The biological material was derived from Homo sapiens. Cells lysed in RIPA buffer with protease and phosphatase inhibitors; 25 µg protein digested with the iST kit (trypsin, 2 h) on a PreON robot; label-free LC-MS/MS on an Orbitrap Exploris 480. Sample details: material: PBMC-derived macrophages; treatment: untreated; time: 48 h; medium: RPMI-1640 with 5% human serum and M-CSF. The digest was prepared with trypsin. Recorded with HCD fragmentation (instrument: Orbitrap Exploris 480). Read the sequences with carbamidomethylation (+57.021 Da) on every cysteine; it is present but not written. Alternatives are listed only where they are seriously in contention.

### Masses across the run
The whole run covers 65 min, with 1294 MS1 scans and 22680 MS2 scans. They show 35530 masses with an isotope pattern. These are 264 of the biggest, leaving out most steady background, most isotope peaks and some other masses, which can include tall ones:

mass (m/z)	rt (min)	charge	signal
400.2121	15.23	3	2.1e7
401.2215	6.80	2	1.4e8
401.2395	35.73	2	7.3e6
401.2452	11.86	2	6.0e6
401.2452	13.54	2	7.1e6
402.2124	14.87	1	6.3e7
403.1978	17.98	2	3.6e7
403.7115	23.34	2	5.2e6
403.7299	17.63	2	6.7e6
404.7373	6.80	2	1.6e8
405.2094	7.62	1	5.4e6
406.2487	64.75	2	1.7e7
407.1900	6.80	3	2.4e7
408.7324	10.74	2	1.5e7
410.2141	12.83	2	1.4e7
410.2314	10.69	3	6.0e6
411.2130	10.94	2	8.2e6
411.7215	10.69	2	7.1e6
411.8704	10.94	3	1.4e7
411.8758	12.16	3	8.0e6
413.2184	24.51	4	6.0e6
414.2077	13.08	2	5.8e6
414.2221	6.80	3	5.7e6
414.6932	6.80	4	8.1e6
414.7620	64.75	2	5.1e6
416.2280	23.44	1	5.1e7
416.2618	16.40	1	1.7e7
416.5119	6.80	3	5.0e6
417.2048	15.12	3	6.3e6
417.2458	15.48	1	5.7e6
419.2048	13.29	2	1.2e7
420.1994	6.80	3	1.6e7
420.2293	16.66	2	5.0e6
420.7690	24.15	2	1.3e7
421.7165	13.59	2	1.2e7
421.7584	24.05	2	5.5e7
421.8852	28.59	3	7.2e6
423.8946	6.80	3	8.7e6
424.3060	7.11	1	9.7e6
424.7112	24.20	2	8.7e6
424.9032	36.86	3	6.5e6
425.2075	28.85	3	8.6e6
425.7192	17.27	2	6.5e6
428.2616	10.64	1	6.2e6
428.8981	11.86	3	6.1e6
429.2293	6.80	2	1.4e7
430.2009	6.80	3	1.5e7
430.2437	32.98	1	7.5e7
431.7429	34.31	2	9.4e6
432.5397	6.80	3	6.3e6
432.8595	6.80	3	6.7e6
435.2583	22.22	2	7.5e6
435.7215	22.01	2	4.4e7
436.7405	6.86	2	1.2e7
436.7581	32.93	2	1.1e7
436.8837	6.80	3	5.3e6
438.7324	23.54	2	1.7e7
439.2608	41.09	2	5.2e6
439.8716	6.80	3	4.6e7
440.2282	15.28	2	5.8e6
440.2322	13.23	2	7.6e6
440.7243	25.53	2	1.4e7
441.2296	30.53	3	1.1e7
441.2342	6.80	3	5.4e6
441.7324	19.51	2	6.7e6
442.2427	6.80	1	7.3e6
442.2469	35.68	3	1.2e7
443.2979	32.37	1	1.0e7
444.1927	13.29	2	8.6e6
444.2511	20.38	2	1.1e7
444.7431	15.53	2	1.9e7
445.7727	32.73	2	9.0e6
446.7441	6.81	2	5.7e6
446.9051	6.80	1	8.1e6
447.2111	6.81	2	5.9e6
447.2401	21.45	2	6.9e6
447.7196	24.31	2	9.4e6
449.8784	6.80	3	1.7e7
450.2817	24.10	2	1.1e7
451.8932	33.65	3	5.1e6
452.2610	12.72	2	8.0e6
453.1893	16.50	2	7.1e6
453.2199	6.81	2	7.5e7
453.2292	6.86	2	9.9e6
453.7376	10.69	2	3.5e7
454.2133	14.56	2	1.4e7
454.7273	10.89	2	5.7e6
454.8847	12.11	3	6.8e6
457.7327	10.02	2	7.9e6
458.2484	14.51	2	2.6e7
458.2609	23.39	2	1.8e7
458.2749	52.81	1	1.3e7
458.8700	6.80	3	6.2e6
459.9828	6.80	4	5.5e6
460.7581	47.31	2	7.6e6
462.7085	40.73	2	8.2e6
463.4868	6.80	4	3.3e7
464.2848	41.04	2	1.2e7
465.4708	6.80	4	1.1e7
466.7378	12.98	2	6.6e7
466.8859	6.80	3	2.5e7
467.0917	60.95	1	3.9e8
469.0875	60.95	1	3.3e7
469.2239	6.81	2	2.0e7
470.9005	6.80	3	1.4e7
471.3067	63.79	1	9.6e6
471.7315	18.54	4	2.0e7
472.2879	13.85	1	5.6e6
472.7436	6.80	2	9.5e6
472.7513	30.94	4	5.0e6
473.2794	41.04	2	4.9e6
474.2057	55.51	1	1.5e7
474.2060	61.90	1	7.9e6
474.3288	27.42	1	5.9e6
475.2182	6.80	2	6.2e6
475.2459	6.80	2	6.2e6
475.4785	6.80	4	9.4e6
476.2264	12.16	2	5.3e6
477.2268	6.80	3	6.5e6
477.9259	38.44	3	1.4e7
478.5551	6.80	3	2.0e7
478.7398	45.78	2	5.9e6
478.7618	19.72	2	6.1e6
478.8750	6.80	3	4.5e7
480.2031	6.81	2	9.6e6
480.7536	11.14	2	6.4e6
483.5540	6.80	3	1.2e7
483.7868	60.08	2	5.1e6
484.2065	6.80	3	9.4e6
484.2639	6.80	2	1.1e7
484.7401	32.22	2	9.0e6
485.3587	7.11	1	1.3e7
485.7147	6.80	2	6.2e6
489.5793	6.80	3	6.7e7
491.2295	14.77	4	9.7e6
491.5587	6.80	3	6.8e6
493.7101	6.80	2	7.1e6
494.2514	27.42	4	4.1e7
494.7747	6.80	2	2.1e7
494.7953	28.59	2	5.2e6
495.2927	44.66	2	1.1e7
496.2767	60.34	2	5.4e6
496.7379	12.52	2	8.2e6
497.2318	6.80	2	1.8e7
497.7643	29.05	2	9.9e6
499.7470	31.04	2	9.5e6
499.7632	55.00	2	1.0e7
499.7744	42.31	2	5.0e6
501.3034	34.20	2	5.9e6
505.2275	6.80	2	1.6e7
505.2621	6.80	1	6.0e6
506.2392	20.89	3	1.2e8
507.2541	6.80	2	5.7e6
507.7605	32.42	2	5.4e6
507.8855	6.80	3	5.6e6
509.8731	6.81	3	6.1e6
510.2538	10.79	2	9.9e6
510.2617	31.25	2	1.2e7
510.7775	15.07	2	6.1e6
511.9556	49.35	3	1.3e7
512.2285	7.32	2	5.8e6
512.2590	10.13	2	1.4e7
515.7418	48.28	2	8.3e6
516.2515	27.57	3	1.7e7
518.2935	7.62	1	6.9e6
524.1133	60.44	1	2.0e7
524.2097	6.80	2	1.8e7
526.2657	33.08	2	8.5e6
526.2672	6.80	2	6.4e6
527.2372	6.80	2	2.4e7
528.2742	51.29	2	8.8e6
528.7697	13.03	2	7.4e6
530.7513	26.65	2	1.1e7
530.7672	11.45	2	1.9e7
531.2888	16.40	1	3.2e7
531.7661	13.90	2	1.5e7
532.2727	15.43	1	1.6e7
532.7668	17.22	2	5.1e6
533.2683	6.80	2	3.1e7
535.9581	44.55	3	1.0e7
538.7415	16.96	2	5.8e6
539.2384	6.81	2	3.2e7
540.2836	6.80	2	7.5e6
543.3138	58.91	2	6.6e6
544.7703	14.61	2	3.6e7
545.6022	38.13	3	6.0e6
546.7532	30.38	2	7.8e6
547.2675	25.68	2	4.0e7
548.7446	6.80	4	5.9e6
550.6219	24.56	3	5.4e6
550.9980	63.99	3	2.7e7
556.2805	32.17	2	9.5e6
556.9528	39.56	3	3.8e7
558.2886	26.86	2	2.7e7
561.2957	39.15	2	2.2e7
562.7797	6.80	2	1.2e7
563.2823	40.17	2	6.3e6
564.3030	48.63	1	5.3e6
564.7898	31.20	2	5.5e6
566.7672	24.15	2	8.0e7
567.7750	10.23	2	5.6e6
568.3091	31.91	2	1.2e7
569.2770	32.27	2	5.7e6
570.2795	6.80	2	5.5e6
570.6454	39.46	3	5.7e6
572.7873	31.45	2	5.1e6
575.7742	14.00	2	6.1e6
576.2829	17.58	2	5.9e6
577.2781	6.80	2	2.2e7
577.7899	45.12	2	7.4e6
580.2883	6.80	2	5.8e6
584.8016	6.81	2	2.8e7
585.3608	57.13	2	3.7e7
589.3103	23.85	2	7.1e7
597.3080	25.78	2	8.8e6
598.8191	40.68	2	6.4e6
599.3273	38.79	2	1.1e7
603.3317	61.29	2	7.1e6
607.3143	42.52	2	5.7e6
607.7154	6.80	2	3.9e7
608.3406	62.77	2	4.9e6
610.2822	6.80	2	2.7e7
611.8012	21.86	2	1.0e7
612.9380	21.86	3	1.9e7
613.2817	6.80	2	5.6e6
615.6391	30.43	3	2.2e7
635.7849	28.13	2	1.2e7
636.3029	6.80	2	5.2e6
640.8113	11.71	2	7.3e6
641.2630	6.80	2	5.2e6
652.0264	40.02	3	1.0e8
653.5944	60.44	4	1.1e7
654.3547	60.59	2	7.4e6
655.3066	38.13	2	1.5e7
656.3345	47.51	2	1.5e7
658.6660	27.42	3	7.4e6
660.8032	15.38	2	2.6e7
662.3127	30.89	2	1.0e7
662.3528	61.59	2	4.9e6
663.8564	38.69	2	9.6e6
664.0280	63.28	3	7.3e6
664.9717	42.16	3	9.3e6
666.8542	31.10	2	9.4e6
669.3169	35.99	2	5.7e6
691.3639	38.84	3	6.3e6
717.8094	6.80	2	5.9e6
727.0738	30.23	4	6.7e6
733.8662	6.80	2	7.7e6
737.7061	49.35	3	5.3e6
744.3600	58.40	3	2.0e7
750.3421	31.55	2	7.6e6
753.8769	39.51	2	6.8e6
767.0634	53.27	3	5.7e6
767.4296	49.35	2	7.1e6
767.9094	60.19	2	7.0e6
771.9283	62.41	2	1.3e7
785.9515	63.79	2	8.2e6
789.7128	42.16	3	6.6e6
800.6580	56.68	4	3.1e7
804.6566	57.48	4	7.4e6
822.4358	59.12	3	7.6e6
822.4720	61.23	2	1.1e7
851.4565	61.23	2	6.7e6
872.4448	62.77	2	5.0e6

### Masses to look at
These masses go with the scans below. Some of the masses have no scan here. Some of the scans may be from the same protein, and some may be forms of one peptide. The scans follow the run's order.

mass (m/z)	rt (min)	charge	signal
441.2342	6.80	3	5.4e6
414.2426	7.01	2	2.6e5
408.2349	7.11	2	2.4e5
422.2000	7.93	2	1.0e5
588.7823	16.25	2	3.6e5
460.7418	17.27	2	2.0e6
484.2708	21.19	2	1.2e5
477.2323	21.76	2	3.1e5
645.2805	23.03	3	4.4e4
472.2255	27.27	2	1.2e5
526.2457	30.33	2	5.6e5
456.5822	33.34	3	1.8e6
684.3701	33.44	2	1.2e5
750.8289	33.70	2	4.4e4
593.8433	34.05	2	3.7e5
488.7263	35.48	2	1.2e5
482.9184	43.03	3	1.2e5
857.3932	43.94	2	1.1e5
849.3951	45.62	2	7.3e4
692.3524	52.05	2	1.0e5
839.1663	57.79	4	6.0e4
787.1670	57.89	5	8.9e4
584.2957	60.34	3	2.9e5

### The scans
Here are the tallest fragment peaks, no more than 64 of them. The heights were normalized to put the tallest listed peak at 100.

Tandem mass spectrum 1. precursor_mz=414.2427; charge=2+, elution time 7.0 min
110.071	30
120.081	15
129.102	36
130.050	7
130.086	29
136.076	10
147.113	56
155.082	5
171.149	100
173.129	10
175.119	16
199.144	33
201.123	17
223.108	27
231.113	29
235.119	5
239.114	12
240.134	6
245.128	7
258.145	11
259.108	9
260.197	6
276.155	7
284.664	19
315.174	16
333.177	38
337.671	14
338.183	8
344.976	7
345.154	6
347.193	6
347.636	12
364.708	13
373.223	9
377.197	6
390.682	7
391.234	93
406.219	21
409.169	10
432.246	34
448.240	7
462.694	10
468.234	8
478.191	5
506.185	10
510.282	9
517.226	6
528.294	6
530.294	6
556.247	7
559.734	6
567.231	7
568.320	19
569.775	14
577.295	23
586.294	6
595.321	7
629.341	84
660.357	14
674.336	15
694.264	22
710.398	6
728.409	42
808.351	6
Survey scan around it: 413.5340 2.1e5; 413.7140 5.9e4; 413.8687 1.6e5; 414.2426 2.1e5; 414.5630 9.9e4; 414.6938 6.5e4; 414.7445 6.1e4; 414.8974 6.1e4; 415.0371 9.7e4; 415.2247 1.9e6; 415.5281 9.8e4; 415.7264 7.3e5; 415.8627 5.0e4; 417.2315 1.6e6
Peak annotations: 147.113 [y1 +K], 391.234 [y3 +PF], 528.294 [y4 +H], 629.341 [y5 +T], 315.174 [y5++], 728.409 [y6 +V], 364.708 [y6++], 199.144 [b2 +VV], 129.102 [y1-H2O], 130.086 [y1-NH3], 373.223 [y3-H2O], 510.282 [y4-H2O], 710.398 [y6-H2O], 171.149 [a2], 173.129 [int(VT-CO)], 201.123 [int(VT)], 235.119 [int(HP)], 239.114 [int(TH)], 245.128 [int(PF)], 338.183 [int(VTH)], 110.071 [immonium H], 120.081 [immonium F]
Assignment: VVTHPFK
Conf.: 99%
Alternatives: none in contention
From: NADPH oxidase 2 (CYBB, P04839)

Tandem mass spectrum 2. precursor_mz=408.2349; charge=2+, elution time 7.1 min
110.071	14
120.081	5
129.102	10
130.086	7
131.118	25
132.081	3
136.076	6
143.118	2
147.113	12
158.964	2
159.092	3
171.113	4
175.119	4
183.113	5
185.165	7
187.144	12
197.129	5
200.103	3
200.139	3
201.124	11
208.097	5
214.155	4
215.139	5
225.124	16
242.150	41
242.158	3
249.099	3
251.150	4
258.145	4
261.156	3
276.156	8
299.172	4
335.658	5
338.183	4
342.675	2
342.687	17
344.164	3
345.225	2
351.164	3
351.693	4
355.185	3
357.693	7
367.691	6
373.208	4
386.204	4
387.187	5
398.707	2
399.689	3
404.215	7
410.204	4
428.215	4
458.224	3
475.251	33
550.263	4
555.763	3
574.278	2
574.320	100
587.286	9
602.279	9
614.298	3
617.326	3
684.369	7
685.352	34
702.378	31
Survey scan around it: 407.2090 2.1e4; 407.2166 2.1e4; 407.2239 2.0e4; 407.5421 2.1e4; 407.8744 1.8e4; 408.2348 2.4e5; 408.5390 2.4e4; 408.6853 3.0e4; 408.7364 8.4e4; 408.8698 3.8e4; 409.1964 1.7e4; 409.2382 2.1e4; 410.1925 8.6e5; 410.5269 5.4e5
Peak annotations: 147.113 [y1 +K], 276.156 [y2 +E], 404.215 [y3 +Q], 475.251 [y4 +A], 574.320 [y5 +V], 702.378 [y6 +Q], 351.693 [y6++], 242.150 [b2 +IQ], 129.102 [y1-H2O], 130.086 [y1-NH3], 258.145 [y2-H2O], 386.204 [y3-H2O], 387.187 [y3-NH3], 458.224 [y4-NH3], 684.369 [y6-H2O], 685.352 [y6-NH3], 342.687 [y6-H2O++], 225.124 [b2-NH3], 214.155 [a2], 143.118 [int(VA-CO)], 171.113 [int(VA)], 200.103 [int(AQ)], 299.172 [int(QVA)], 428.215 [int(VAQE)]
Assignment: IQVAQEK
Conf.: 99%
Alternatives: none in contention
From: Serine/threonine-protein kinase 10 (STK10, O94804)

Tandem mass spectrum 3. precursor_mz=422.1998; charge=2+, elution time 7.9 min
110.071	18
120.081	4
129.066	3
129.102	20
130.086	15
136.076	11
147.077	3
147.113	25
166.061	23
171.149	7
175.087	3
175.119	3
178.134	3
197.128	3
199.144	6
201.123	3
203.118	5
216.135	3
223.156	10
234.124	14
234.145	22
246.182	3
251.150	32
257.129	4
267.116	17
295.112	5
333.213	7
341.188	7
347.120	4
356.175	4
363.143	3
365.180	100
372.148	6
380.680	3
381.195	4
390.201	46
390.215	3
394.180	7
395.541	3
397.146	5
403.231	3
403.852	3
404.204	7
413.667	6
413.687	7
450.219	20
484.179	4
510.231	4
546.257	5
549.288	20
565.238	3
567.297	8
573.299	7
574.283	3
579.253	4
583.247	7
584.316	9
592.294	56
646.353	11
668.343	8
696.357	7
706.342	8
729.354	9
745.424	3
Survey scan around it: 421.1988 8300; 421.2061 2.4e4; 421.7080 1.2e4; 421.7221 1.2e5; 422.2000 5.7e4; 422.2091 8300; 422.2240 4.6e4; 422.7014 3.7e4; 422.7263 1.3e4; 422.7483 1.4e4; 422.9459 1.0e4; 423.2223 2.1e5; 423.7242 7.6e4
Peak annotations: 147.113 [y1 +K], 234.145 [y2 +S], 450.219 [y4 +SE], 549.288 [y5 +V], 696.357 [y6 +F], 295.112 [b2 +M[Oxidation]F], 394.180 [b3 +V], 129.102 [y1-H2O], 130.086 [y1-NH3], 216.135 [y2-H2O], 546.257 [b5-CH4SO], 267.116 [a2], 390.201 [precursor-CH4SO++], 413.687 [precursor-NH3++], 120.081 [immonium F]
Assignment: M[Oxidation]FVSESK
Conf.: 99%
Alternatives: none in contention
From: Protein XRP2 (RP2, O75695)

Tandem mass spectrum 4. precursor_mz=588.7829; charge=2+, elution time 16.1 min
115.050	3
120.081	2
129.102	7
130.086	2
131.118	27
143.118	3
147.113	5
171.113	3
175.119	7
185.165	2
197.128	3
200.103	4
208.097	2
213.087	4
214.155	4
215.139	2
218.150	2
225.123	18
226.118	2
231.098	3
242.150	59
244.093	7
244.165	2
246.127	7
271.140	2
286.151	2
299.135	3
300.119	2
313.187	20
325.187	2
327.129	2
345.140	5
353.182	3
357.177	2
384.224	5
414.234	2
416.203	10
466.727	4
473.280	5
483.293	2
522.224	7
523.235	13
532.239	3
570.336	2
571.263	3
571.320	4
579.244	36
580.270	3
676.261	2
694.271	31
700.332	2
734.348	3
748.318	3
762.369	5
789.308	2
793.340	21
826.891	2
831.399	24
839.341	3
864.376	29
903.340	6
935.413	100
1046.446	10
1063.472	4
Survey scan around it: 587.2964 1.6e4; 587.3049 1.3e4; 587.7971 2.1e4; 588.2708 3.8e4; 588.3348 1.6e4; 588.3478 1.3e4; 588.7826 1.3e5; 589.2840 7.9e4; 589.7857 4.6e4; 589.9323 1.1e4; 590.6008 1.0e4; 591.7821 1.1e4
Peak annotations: 147.113 [y1 +K], 522.224 [y4 +P[Oxidation]M[Oxidation]D], 579.244 [y5 +G], 694.271 [y6 +D], 793.340 [y7 +V], 864.376 [y8 +A], 935.413 [y9 +A], 1063.472 [y10 +Q], 532.239 [y10++], 242.150 [b2 +LQ], 313.187 [b3 +A], 384.224 [b4 +A], 483.293 [b5 +V], 129.102 [y1-H2O], 130.086 [y1-NH3], 676.261 [y6-H2O], 1046.446 [y10-NH3], 523.235 [y10-H2O++], 225.123 [b2-NH3], 214.155 [a2], 580.270 [precursor-NH3++], 143.118 [int(AV-CO)], 171.113 [int(AV)], 200.103 [int(QA)], 271.140 [int(QAA)], 357.177 [int(AAVD)]
Assignment: LQAAVDGP[Oxidation]M[Oxidation]DK
Conf.: 75%
Alternatives: none of these (confidence 25%)
From: B-cell receptor-associated protein 31 (BCAP31, P51572), if the peptide is right

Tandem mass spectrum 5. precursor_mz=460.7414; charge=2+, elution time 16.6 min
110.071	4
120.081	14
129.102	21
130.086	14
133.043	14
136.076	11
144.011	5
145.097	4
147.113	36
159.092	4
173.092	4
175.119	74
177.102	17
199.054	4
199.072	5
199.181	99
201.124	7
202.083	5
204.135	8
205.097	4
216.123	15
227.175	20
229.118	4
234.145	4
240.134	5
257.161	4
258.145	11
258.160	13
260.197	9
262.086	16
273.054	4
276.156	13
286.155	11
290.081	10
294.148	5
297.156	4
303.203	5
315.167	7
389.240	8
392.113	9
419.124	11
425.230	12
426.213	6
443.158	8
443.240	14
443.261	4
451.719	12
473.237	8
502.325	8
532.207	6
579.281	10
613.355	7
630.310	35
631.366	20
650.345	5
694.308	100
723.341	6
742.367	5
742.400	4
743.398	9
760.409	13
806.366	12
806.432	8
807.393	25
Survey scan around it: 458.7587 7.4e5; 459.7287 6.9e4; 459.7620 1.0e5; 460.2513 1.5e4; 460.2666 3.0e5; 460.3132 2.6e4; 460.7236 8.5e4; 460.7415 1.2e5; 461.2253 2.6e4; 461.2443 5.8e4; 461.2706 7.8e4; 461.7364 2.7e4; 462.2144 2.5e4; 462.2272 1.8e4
Peak annotations: 147.113 [y1 +K], 204.135 [y2 +G], 303.203 [y3 +V], 579.281 [y5 +EM[Oxidation]], 694.308 [y6 +D], 807.393 [y7 +I], 227.175 [b2 +LI], 129.102 [y1-H2O], 130.086 [y1-NH3], 630.310 [y6-CH4SO], 743.398 [y7-CH4SO], 199.181 [a2], 392.113 [int(DEM[Oxidation])]
Assignment: LIDEM[Oxidation]VGK
Conf.: 99%
Alternatives: none in contention
From: Protein XRP2 (RP2, O75695)
Looks chimeric with: CEELLEK [z=2] - 276.156 [y2], 290.081 [b2], 389.240 [y3], 419.124 [b3], 502.325 [y4], 532.207 [b4], 631.366 [y5], 760.409 [y6]

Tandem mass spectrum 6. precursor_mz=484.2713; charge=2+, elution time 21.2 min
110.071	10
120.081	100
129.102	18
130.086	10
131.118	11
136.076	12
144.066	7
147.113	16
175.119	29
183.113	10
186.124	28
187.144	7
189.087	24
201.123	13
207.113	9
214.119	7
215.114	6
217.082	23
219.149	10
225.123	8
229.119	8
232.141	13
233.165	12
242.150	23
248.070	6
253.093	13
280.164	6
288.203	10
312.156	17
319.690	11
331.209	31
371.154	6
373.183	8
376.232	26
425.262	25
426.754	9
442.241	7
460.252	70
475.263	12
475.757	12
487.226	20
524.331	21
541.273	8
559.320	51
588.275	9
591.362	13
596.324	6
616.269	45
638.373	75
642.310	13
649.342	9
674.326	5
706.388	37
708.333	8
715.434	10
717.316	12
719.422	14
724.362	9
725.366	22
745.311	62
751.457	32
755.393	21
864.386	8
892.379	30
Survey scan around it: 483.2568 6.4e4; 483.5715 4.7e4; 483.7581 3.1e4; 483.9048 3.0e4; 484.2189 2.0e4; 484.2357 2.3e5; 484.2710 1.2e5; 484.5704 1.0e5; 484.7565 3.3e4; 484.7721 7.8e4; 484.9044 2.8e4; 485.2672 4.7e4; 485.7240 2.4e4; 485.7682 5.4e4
Peak annotations: 175.119 [y1 +R], 288.203 [y2 +L], 425.262 [y3 +H], 524.331 [y4 +V], 638.373 [y5 +N], 319.690 [y5++], 751.457 [y6 +I], 376.232 [y6++], 426.754 [y7++ +T], 217.082 [b2 +DT], 312.156 [b3-H2O], 189.087 [a2], 475.263 [precursor-H2O++], 475.757 [precursor-NH3++], 110.071 [immonium H]
Assignment: DTINVHLR
Conf.: 99%
Alternatives: none in contention
From: Lysosomal alpha-glucosidase (GAA, P10253)

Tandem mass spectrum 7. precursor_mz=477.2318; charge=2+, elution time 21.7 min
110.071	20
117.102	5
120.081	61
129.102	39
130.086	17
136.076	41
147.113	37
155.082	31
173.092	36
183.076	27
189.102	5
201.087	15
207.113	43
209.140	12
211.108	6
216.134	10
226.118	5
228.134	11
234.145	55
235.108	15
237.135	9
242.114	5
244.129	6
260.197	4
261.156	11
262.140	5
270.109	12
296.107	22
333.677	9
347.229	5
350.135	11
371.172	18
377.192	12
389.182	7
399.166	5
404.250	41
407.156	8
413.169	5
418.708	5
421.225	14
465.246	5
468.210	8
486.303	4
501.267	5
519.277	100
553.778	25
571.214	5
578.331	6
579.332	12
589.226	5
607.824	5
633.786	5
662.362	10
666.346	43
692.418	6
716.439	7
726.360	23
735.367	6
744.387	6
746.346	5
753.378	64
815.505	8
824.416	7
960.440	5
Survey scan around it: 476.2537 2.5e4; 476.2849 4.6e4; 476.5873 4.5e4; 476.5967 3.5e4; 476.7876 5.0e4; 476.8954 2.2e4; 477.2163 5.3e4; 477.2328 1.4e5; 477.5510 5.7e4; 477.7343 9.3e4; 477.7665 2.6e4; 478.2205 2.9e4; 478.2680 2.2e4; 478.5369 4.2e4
Peak annotations: 147.113 [y1 +K], 234.145 [y2 +S], 347.229 [y3 +I], 404.250 [y4 +G], 519.277 [y5 +D], 666.346 [y6 +F], 333.677 [y6++], 753.378 [y7 +S], 377.192 [y7++], 824.416 [y8 +A], 201.087 [b2 +EA], 129.102 [y1-H2O], 130.086 [y1-NH3], 216.134 [y2-H2O], 501.267 [y5-H2O], 735.367 [y7-H2O], 183.076 [b2-H2O], 270.109 [b3-H2O], 589.226 [b6-H2O], 173.092 [a2], 207.113 [int(SF-CO)], 235.108 [int(SF)], 350.135 [int(SFD)], 407.156 [int(SFDG)], 120.081 [immonium F]
Assignment: EASFDGISK
Conf.: 99%
Alternatives: none in contention
From: Xaa-Pro dipeptidase (PEPD, P12955)

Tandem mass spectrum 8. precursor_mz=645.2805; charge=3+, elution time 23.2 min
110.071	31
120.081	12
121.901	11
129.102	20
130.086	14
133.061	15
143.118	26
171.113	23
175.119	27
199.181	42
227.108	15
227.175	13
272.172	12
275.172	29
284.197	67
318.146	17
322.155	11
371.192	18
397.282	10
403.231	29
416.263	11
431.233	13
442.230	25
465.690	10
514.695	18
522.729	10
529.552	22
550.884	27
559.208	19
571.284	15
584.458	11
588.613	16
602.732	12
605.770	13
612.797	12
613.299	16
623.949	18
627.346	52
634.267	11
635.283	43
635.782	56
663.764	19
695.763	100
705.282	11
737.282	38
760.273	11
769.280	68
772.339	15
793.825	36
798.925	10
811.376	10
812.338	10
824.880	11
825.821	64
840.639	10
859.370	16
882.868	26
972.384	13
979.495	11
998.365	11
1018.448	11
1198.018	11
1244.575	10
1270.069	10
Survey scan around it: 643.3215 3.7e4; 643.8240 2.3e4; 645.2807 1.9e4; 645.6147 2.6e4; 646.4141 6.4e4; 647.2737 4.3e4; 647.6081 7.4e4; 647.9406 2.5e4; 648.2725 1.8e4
Peak annotations: 175.119 [y1 +R], 322.155 [y2 +M[Oxidation]], 635.283 [y5 +PSE], 318.146 [y5++], 772.339 [y6 +H], 859.370 [y7 +S], 602.732 [y10++ +DDD], 695.763 [y12++ +GE], 769.280 [y13++ +M[Oxidation]], 825.821 [y14++ +I], 550.884 [y14+++], 171.113 [b2 +GI], 284.197 [b3 +I], 397.282 [b4 +I], 571.284 [y5-CH4SO], 663.764 [y12-CH4SO++], 737.282 [y13-CH4SO++], 760.273 [y13-H2O++], 793.825 [y14-CH4SO++], 143.118 [a2], 623.949 [precursor-CH4SO+++], 431.233 [int(IIM[Oxidation]G)], 110.071 [immonium H]
Assignment: GIIIM[Oxidation]GEDDDSHPSEM[Oxidation]R
Conf.: 99%
Alternatives: none in contention
From: PITH domain-containing protein 1 (PITHD1, Q9GZP4)

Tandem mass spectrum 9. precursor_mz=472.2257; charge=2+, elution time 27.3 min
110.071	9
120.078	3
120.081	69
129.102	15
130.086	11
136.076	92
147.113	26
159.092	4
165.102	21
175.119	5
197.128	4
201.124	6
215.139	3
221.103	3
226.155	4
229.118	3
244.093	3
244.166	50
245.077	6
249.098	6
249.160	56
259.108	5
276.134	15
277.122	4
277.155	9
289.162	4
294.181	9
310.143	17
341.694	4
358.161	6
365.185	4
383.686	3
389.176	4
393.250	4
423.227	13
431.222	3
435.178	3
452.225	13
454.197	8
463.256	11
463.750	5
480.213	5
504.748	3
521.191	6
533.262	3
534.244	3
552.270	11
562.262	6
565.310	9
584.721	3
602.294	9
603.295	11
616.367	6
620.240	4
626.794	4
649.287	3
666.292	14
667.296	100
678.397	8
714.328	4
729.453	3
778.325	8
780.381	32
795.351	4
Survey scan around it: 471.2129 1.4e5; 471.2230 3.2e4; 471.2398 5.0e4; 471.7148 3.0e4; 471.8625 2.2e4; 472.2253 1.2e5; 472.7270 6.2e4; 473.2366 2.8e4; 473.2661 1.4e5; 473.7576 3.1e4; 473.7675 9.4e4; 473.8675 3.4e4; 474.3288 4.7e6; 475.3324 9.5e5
Peak annotations: 147.113 [y1 +K], 310.143 [y2 +M[Dioxidation]], 423.227 [y3 +L], 552.270 [y4 +E], 667.296 [y5 +D], 780.381 [y6 +L], 277.155 [b2 +YL], 129.102 [y1-H2O], 130.086 [y1-NH3], 649.287 [y5-H2O], 249.160 [a2], 201.124 [int(LD-CO)], 229.118 [int(LD)], 245.077 [int(DE)], 277.122 [int(LM[Dioxidation])], 358.161 [int(LDE)], 521.191 [int(DELM[Dioxidation])], 136.076 [immonium Y]
Assignment: YLDELM[Dioxidation]K
Conf.: 90%
Alternatives: none in contention
From: Ras GTPase-activating-like protein IQGAP1 (IQGAP1, P46940)

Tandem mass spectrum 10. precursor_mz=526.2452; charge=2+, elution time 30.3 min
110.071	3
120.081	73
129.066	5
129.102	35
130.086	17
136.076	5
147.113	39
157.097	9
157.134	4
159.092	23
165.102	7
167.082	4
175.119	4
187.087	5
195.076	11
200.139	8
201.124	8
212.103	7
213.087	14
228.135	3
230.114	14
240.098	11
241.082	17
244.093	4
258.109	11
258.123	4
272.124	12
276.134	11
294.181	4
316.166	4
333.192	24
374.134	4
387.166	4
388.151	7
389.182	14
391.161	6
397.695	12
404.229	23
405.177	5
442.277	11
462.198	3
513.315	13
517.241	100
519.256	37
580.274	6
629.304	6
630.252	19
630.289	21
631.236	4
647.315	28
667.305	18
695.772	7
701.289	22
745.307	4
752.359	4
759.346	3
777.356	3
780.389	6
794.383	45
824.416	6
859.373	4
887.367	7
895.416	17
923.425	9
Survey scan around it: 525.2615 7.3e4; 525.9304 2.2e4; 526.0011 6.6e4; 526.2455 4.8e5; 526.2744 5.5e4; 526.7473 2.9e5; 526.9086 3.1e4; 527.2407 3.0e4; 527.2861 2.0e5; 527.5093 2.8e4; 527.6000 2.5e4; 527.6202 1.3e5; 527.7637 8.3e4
Peak annotations: 147.113 [y1 +K], 333.192 [y2 +W], 404.229 [y3 +A], 519.256 [y4 +D], 647.315 [y5 +Q], 794.383 [y6 +F], 397.695 [y6++], 923.425 [y7 +E], 258.109 [b2 +QE], 405.177 [b3 +F], 129.102 [y1-H2O], 130.086 [y1-NH3], 316.166 [y2-NH3], 629.304 [y5-H2O], 630.289 [y5-NH3], 777.356 [y6-NH3], 389.182 [y6-NH3++], 240.098 [b2-H2O], 241.082 [b2-NH3], 387.166 [b3-H2O], 388.151 [b3-NH3], 630.252 [b5-H2O], 631.236 [b5-NH3], 701.289 [b6-H2O], 887.367 [b7-H2O], 230.114 [a2], 517.241 [precursor-H2O++], 244.093 [int(QD)], 258.123 [int(AW)], 276.134 [int(FQ)], 391.161 [int(FQD)], 462.198 [int(FQDA)], 120.081 [immonium F], 159.092 [immonium W]
Assignment: QEFQDAWK
Conf.: 99%
Alternatives: none in contention
From: NADPH oxidase 2 (CYBB, P04839)

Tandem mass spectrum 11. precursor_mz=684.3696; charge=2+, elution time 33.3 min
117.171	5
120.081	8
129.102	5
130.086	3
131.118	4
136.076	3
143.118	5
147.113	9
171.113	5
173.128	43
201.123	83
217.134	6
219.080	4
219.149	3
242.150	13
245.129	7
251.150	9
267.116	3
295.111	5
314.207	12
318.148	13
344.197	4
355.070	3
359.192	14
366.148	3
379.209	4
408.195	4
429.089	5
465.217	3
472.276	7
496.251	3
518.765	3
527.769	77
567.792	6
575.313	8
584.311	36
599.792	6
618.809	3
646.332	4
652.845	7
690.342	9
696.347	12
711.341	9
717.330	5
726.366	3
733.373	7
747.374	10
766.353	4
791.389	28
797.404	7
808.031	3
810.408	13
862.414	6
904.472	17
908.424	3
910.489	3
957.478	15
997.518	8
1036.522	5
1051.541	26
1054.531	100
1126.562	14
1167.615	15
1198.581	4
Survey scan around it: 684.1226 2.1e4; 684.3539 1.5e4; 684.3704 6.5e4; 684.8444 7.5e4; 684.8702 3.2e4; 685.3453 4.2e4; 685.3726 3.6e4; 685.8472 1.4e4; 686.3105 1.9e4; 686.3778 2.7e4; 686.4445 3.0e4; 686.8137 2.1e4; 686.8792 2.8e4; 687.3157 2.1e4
Peak annotations: 147.113 [y1 +K], 359.192 [y3 +PD], 496.251 [y4 +H], 711.341 [y6 +NT], 810.408 [y7 +V], 957.478 [y8 +F], 1054.531 [y9 +P], 527.769 [y9++], 1167.615 [y10 +L], 584.311 [y10++], 201.123 [b2 +TV], 314.207 [b3 +L], 129.102 [y1-H2O], 130.086 [y1-NH3], 1036.522 [y9-H2O], 518.765 [y9-H2O++], 173.128 [a2], 217.134 [int(PF-CO)], 245.129 [int(PF)], 344.197 [int(PFV)], 696.347 [int(PFVNTH)], 120.081 [immonium F]
Assignment: TVLPFVNTHPDK
Conf.: 99%
Alternatives: none in contention
From: Integrin beta-2 (ITGB2, P05107)
Looks chimeric with: VAM[Oxidation]FLTDSNNIK [z=2] - 171.113 [b2], 318.148 [b3], 465.217 [b4], 575.313 [y5], 690.342 [y6], 791.389 [y7], 904.472 [y8], 1051.541 [y9], 1198.581 [y10]

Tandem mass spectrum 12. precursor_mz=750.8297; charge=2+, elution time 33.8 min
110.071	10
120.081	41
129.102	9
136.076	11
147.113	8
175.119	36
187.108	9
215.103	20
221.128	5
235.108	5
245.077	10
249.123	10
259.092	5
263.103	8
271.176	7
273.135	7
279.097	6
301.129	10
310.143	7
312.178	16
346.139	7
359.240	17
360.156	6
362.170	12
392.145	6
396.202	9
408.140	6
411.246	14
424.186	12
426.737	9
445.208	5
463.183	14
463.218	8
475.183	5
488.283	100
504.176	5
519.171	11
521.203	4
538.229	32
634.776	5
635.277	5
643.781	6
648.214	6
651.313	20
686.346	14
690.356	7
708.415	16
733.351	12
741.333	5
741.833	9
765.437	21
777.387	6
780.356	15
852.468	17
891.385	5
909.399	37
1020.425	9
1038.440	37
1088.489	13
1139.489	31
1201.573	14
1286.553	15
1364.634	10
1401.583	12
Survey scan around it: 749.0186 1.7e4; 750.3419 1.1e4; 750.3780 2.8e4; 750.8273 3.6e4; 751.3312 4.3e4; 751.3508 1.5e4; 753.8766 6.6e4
Peak annotations: 147.113 [y1 +K], 310.143 [y2 +M[Dioxidation]], 424.186 [y3 +N], 538.229 [y4 +N], 651.313 [y5 +I], 780.356 [y6 +E], 909.399 [y7 +E], 1038.440 [y8 +E], 1139.489 [y9 +T], 1286.553 [y10 +F], 643.781 [y10++], 1401.583 [y11 +D], 215.103 [b2 +VD], 362.170 [b3 +F], 463.218 [b4 +T], 129.102 [y1-H2O], 521.203 [y4-NH3], 891.385 [y7-H2O], 1020.425 [y8-H2O], 634.776 [y10-H2O++], 445.208 [b4-H2O], 187.108 [a2], 221.128 [int(FT-CO)], 235.108 [int(DF-CO)], 249.123 [int(FT)], 259.092 [int(EE)], 263.103 [int(DF)], 120.081 [immonium F], 635.277 [y10-H2O++ isotope]
Assignment: VDFTEEEINNM[Dioxidation]K
Conf.: 90%
Alternatives: none in contention
From: Ras GTPase-activating-like protein IQGAP1 (IQGAP1, P46940)

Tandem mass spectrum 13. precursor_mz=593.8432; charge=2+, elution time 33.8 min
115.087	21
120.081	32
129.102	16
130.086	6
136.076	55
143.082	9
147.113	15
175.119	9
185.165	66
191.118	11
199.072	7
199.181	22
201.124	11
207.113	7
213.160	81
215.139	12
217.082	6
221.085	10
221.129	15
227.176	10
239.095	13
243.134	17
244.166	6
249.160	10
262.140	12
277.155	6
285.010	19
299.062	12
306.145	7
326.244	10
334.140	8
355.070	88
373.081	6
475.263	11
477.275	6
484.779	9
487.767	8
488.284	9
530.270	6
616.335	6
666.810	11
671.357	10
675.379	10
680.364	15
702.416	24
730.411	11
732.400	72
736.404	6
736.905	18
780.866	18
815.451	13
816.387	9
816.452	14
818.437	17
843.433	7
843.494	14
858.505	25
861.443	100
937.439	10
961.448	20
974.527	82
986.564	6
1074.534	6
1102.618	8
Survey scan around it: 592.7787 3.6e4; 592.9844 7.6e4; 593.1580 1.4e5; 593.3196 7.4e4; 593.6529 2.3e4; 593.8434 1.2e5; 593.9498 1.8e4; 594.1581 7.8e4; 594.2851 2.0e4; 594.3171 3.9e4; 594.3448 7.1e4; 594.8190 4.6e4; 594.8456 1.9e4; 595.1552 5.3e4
Peak annotations: 175.119 [y1 +R], 475.263 [y4 +NSV], 675.379 [y6 +SI], 732.400 [y7 +G], 861.443 [y8 +E], 974.527 [y9 +I], 487.767 [y9++], 213.160 [b2 +VL], 326.244 [b3 +I], 843.433 [y8-H2O], 185.165 [a2]
Assignment: VLIEGSINSVR
Conf.: 99%
Alternatives: none in contention
From: Actin-related protein 2/3 complex subunit 4 (ARPC4, P59998)

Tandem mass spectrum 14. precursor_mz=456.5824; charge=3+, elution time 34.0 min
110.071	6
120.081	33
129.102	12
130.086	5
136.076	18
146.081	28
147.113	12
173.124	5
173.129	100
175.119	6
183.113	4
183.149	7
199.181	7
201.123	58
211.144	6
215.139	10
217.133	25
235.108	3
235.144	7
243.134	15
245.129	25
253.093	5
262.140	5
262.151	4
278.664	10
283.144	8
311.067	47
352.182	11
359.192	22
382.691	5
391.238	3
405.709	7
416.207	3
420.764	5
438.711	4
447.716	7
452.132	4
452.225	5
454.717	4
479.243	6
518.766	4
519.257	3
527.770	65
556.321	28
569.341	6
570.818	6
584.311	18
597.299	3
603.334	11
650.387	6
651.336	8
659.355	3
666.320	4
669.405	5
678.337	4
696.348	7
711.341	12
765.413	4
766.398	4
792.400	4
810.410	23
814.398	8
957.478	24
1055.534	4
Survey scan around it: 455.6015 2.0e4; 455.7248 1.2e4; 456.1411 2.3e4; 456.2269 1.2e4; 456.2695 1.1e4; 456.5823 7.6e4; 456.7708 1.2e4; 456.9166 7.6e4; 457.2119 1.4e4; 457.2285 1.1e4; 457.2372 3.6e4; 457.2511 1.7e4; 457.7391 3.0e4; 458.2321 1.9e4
The same neutral mass as scan 11, at another charge. Recurring here: that scan's b2, y1, y3, y6, y7, y8, y9++ and y10++.
Peak annotations: 147.113 [y1 +K], 262.140 [y2 +D], 359.192 [y3 +P], 597.299 [y5 +TH], 711.341 [y6 +N], 810.410 [y7 +V], 405.709 [y7++], 957.478 [y8 +F], 479.243 [y8++], 527.770 [y9++ +P], 352.182 [y9+++], 584.311 [y10++ +L], 201.123 [b2 +TV], 129.102 [y1-H2O], 130.086 [y1-NH3], 792.400 [y7-H2O], 518.766 [y9-H2O++], 519.257 [y9-NH3++], 183.113 [b2-H2O], 173.129 [a2], 183.149 [int(LP-CO)], 211.144 [int(LP)], 217.133 [int(PF-CO)], 245.129 [int(PF)], 452.225 [int(VNTH)], 696.348 [int(PFVNTH)], 110.071 [immonium H], 120.081 [immonium F]
Assignment: TVLPFVNTHPDK
Conf.: 99%
Alternatives: none in contention
From: Integrin beta-2 (ITGB2, P05107)

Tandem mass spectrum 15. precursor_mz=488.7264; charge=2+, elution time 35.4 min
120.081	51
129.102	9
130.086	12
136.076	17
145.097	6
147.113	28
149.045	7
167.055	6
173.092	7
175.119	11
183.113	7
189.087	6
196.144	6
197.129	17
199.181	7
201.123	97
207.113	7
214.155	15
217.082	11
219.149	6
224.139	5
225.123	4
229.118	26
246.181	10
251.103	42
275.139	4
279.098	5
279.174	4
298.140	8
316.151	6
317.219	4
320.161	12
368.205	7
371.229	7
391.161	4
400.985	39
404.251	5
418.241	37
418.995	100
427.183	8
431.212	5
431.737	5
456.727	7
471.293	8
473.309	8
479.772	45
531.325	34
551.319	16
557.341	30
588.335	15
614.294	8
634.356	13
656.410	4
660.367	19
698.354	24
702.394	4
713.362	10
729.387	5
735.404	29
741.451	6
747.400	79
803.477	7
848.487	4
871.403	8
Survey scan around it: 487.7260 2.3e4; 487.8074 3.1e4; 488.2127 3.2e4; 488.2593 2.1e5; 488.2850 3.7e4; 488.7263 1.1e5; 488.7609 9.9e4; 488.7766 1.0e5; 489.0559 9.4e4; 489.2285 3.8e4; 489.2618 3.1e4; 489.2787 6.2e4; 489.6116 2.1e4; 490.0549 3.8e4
Peak annotations: 147.113 [y1 +K], 317.219 [y3 +GL], 404.251 [y4 +S], 551.319 [y5 +F], 698.354 [y6 +M[Oxidation]], 431.212 [y7++ +Y], 279.098 [b2 +DY], 129.102 [y1-H2O], 130.086 [y1-NH3], 634.356 [y6-CH4SO], 251.103 [a2], 456.727 [precursor-CH4SO++], 120.081 [immonium F], 136.076 [immonium Y]
Assignment: DYM[Oxidation]FSGLK
Conf.: 99%
Alternatives: none in contention
From: Protein XRP2 (RP2, O75695)

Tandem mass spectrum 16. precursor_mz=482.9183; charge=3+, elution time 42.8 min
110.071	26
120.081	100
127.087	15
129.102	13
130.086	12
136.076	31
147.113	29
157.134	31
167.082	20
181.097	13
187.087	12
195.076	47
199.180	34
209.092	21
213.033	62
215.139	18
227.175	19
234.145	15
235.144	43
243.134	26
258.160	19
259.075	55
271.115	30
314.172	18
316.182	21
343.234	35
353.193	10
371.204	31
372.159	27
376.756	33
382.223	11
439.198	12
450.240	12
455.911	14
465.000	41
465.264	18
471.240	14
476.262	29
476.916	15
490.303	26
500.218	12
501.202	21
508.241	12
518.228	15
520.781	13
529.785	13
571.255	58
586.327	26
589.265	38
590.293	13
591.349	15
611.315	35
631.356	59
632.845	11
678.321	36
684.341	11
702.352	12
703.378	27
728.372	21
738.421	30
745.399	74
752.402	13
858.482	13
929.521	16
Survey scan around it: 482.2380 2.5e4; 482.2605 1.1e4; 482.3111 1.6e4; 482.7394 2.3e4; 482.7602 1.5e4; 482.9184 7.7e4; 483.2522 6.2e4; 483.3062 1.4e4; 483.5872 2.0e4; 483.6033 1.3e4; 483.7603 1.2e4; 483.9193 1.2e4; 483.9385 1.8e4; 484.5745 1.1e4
Peak annotations: 147.113 [y1 +K], 234.145 [y2 +S], 371.204 [y3 +H], 631.356 [y5 +FL], 316.182 [y5++], 745.399 [y6 +N], 858.482 [y7 +L], 929.521 [y8 +A], 465.264 [y8++], 529.785 [y9++ +E], 586.327 [y10++ +L], 518.228 [b4], 589.265 [b5 +A], 702.352 [b6 +L], 129.102 [y1-H2O], 130.086 [y1-NH3], 353.193 [y3-H2O], 728.372 [y6-NH3], 520.781 [y9-H2O++], 259.075 [b2-NH3], 372.159 [b3-NH3], 500.218 [b4-H2O], 501.202 [b4-NH3], 571.255 [b5-H2O], 684.341 [b6-H2O], 476.916 [precursor-H2O+++], 215.139 [int(LE-CO)], 243.134 [int(LE)], 314.172 [int(LEA)], 110.071 [immonium H], 120.081 [immonium F]
Assignment: QM[Oxidation]LEALNFLHSK
Conf.: 99%
Alternatives: none in contention
From: Serine/threonine-protein kinase 10 (STK10, O94804)

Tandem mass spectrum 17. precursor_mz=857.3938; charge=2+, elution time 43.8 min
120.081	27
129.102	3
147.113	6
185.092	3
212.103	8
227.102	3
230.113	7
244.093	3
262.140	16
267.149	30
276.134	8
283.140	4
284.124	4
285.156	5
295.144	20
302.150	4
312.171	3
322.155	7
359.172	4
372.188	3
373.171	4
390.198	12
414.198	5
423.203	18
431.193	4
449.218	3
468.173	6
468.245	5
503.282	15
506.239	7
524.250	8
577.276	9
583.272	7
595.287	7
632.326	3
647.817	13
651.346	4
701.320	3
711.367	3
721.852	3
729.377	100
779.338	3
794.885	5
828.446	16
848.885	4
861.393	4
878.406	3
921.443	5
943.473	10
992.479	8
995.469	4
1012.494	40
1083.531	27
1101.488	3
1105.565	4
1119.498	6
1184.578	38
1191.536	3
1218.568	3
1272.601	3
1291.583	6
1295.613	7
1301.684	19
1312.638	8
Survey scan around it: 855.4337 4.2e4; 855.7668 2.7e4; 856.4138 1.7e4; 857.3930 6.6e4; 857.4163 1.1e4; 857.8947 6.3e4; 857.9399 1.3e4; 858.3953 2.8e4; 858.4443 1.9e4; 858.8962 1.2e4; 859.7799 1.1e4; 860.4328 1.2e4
Peak annotations: -
Assignment: not identified

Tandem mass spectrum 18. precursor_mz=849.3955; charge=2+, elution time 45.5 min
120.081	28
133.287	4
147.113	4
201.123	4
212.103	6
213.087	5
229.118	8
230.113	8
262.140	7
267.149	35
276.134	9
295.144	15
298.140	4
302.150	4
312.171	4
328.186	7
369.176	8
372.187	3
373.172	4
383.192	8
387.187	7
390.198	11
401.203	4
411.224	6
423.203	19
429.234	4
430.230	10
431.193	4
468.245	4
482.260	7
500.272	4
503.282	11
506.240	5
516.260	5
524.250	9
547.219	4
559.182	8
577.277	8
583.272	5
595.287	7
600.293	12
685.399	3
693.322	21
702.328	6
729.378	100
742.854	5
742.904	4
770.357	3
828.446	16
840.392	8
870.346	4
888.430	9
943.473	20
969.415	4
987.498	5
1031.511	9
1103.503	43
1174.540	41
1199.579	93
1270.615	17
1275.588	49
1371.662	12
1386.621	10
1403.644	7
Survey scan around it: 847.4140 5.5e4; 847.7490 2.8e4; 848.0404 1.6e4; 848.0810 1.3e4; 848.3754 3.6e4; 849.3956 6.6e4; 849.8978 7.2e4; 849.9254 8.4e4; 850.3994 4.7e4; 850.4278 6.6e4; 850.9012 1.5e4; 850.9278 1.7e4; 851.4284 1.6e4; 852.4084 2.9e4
Peak annotations: 147.113 [y1 +K], 262.140 [y2 +D], 390.198 [y3 +Q], 503.282 [y4 +L], 729.378 [y6 +PE], 828.446 [y7 +V], 943.473 [y8 +D], 1103.503 [y9 +C], 1174.540 [y10 +A], 1275.588 [y11 +T], 1403.644 [y12 +Q], 702.328 [y12++], 295.144 [b2 +FF], 423.203 [b3 +Q], 524.250 [b4 +T], 595.287 [b5 +A], 870.346 [b7 +CD], 969.415 [b8 +V], 372.187 [y3-H2O], 373.172 [y3-NH3], 1386.621 [y12-NH3], 693.322 [y12-H2O++], 506.240 [b4-H2O], 577.277 [b5-H2O], 267.149 [a2], 840.392 [precursor-H2O++], 212.103 [int(QT-H2O)], 230.113 [int(QT)], 276.134 [int(FQ)], 468.245 [int(PELQ)], 583.272 [int(PELQD)], 120.081 [immonium F]
Assignment: FFQTACDVPELQDK
Conf.: 99%
Alternatives: none in contention
From: Ras GTPase-activating-like protein IQGAP1 (IQGAP1, P46940)
Looks chimeric with: IDVTAPDVSIEEPEGK [z=2] - 229.118 [b2], 328.186 [b3], 429.234 [b4], 430.230 [y4], 500.272 [b5], 888.430 [y8], 987.498 [y9], 1199.579 [y11], 1270.615 [y12], 1371.662 [y13]

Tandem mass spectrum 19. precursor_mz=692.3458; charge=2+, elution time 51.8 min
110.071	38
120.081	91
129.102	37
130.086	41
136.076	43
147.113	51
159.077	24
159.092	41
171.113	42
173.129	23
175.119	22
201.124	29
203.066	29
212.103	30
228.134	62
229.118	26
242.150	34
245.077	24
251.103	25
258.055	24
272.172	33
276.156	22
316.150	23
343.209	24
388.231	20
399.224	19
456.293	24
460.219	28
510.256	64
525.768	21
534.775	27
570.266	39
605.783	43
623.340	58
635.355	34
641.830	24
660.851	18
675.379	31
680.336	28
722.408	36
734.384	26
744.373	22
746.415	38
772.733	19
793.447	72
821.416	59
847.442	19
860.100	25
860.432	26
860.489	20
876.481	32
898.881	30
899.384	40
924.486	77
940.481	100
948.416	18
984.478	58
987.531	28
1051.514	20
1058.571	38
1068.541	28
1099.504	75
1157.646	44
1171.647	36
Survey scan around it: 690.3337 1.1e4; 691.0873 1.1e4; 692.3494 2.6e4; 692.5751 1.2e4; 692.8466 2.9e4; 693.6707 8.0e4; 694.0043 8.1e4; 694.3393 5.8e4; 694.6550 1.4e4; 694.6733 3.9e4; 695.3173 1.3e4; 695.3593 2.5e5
Peak annotations: 147.113 [y1 +K], 276.156 [y2 +E], 510.256 [y4 +SF], 623.340 [y5 +L], 722.408 [y6 +V], 793.447 [y7 +A], 940.481 [y8 +M[Oxidation]], 1068.541 [y9 +Q], 534.775 [y9++], 203.066 [b2 +SD], 316.150 [b3 +L], 129.102 [y1-H2O], 130.086 [y1-NH3], 876.481 [y8-CH4SO], 1051.514 [y9-NH3], 525.768 [y9-H2O++], 460.219 [int(LQM[Oxidation]A)], 120.081 [immonium F]
Assignment: SDLQM[Oxidation]AVLSFEK
Conf.: 99%
Alternatives: none in contention
From: Ubiquitin-like modifier-activating enzyme 6 (UBA6, A0AVT1)
Looks chimeric with: LGLDYSYDLAPR [z=2] - 171.113 [b2], 175.119 [y1], 272.172 [y2], 343.209 [y3], 399.224 [b4], 456.293 [y4], 734.384 [y6], 821.416 [y7], 984.478 [y8], 1099.504 [y9]

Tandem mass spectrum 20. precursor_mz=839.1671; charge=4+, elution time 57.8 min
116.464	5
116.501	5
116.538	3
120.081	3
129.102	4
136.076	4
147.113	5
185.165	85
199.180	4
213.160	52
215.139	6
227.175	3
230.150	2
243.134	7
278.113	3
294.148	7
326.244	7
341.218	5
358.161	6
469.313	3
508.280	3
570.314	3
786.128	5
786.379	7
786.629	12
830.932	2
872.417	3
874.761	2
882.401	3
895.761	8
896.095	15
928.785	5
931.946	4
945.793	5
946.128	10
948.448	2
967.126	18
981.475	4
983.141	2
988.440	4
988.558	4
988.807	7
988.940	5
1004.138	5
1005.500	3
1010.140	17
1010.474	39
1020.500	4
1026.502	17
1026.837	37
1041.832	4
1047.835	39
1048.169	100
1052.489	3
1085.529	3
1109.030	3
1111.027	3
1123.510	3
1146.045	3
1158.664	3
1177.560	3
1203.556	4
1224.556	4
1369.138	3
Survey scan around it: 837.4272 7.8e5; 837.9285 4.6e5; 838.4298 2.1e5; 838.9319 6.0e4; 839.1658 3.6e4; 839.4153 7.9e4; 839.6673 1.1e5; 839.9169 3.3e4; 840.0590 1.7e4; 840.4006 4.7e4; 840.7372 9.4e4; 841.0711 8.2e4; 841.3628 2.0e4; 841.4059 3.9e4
Peak annotations: 147.113 [y1 +K], 294.148 [y2 +M[Oxidation]], 508.280 [y4 +TI], 1123.510 [y9], 1224.556 [y10 +T], 882.401 [y14++], 988.440 [y16++ +PD], 1052.489 [y17++ +K], 1109.030 [y18++ +I], 1177.560 [y19++ +H], 895.761 [y22+++ +AM[Oxidation]L], 928.785 [y23+++ +V], 967.126 [y24+++ +D], 1010.140 [y25+++ +E], 1047.835 [y26+++ +L], 786.128 [y26++++], 1085.529 [y27+++ +I], 213.160 [b2 +VI], 326.244 [b3 +L], 570.314 [b5 +ED], 983.141 [b25+++], 129.102 [y1-H2O], 230.150 [y2-CH4SO], 185.165 [a2], 199.180 [int(IL-CO)], 215.139 [int(TI)], 227.175 [int(IL)], 243.134 [int(LE)], 358.161 [int(LED)], 120.081 [immonium F], 136.076 [immonium Y], 786.379 [y26++++ isotope], 786.629 [y26++++ 2nd isotope], 896.095 [y22+++ isotope], 988.940 [y16++ isotope], 1010.474 [y25+++ isotope], 1048.169 [y26+++ isotope]
Assignment: VILEDVAM[Oxidation]LHIKPDQFTYTSDHFETIM[Oxidation]K
Conf.: 99%
Alternatives: none in contention
From: Bifunctional glutamate/proline--tRNA ligase (EPRS1, P07814)

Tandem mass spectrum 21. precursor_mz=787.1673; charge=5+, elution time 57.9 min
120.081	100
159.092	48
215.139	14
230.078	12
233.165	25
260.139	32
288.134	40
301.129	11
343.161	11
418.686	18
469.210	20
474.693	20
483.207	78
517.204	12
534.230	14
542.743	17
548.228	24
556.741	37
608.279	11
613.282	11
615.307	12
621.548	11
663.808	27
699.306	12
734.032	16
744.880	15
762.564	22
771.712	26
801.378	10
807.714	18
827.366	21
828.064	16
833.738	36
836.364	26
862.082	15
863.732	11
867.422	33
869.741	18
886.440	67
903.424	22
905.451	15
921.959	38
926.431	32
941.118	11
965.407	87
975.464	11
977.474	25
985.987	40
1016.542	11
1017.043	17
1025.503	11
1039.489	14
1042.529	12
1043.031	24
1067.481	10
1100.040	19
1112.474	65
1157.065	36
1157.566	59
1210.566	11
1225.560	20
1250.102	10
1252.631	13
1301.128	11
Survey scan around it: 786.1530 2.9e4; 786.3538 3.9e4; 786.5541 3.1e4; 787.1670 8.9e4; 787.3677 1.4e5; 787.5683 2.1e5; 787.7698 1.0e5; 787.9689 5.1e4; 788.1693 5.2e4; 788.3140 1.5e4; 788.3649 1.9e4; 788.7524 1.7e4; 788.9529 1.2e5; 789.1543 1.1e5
Peak annotations: -
Assignment: no peptide assigned

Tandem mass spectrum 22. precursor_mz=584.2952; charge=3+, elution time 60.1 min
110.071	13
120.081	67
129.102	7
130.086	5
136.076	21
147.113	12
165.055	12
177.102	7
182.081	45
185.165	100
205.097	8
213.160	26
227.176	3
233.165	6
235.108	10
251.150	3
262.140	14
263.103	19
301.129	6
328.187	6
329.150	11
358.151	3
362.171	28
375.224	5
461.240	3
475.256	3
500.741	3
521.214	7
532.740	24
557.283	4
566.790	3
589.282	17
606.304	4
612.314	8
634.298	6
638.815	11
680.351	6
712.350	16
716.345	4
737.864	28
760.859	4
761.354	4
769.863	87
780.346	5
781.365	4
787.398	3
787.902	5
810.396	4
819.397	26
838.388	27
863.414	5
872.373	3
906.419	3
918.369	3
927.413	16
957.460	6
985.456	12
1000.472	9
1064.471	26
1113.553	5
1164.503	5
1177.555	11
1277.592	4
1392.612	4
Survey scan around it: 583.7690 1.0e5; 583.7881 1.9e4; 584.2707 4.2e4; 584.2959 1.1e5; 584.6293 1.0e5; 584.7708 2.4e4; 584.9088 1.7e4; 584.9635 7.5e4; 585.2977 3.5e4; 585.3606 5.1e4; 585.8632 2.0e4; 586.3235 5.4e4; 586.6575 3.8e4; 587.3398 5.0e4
Peak annotations: 147.113 [y1 +K], 262.140 [y2 +D], 375.224 [y3 +I], 780.346 [y6 +M[Oxidation]EE], 927.413 [y7 +F], 1064.471 [y8 +H], 532.740 [y8++], 1177.555 [y9 +I], 589.282 [y9++], 638.815 [y10++ +V], 712.350 [y11++ +F], 769.863 [y12++ +D], 819.397 [y13++ +V], 213.160 [b2 +LV], 328.187 [b3 +D], 475.256 [b4 +F], 129.102 [y1-H2O], 130.086 [y1-NH3], 716.345 [y6-CH4SO], 863.414 [y7-CH4SO], 1000.472 [y8-CH4SO], 500.741 [y8-CH4SO++], 1113.553 [y9-CH4SO], 557.283 [y9-CH4SO++], 680.351 [y11-CH4SO++], 737.864 [y12-CH4SO++], 760.859 [y12-H2O++], 761.354 [y12-NH3++], 787.398 [y13-CH4SO++], 810.396 [y13-H2O++], 185.165 [a2], 235.108 [int(DF-CO)], 251.150 [int(IH)], 263.103 [int(DF)], 362.171 [int(VDF)], 461.240 [int(VDFV)], 110.071 [immonium H], 120.081 [immonium F], 787.902 [y13-CH4SO++ isotope]
Assignment: LVDFVIHFM[Oxidation]EEIDK
Conf.: 99%
Alternatives: none in contention
From: Actin-related protein 2/3 complex subunit 4 (ARPC4, P59998)

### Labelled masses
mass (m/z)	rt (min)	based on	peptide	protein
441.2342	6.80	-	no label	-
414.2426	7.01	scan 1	VVTHPFK	CYBB
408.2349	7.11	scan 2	IQVAQEK	STK10
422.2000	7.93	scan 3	M[Oxidation]FVSESK	RP2
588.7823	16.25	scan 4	LQAAVDGP[Oxidation]M[Oxidation]DK (uncertain)	BCAP31, if the peptide is right
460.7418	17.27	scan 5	LIDEM[Oxidation]VGK	RP2
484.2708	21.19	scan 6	DTINVHLR	GAA
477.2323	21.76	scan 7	EASFDGISK	PEPD
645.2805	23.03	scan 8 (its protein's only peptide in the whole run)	GIIIM[Oxidation]GEDDDSHPSEM[Oxidation]R	PITHD1 (rests on one peptide)
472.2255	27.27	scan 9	YLDELM[Dioxidation]K	IQGAP1
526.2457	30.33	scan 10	QEFQDAWK	CYBB
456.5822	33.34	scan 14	TVLPFVNTHPDK	ITGB2
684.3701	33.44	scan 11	TVLPFVNTHPDK	ITGB2
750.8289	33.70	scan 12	VDFTEEEINNM[Dioxidation]K	IQGAP1
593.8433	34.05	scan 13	VLIEGSINSVR	ARPC4
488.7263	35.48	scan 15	DYM[Oxidation]FSGLK	RP2
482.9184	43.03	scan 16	QM[Oxidation]LEALNFLHSK	STK10
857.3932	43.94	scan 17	no label	-
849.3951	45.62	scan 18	FFQTACDVPELQDK	IQGAP1
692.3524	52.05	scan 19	SDLQM[Oxidation]AVLSFEK	UBA6
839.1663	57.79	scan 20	VILEDVAM[Oxidation]LHIKPDQFTYTSDHFETIM[Oxidation]K	EPRS1
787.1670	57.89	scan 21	no label	-
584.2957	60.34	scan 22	LVDFVIHFM[Oxidation]EEIDK	ARPC4

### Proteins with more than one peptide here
- Scans 1 and 10: 2 peptides of NADPH oxidase 2 (CYBB, P04839). These scans cover residues 300-306 and 374-381 of its 570 residues.
- Scans 2 and 16: 2 peptides of Serine/threonine-protein kinase 10 (STK10, O94804). These scans cover residues 140-151 and 422-428 of its 968 residues.
- Scans 3, 5 and 15: 3 peptides of Protein XRP2 (RP2, O75695). These scans cover residues 39-46, 253-260 and 324-330 of its 350 residues.
- Scans 9, 12 and 18: 3 peptides of Ras GTPase-activating-like protein IQGAP1 (IQGAP1, P46940). These scans cover residues 175-186, 497-503 and 1265-1278 of its 1657 residues.
- Scans 13 and 22: 2 peptides of Actin-related protein 2/3 complex subunit 4 (ARPC4, P59998). These scans cover residues 61-71 and 131-144 of its 168 residues.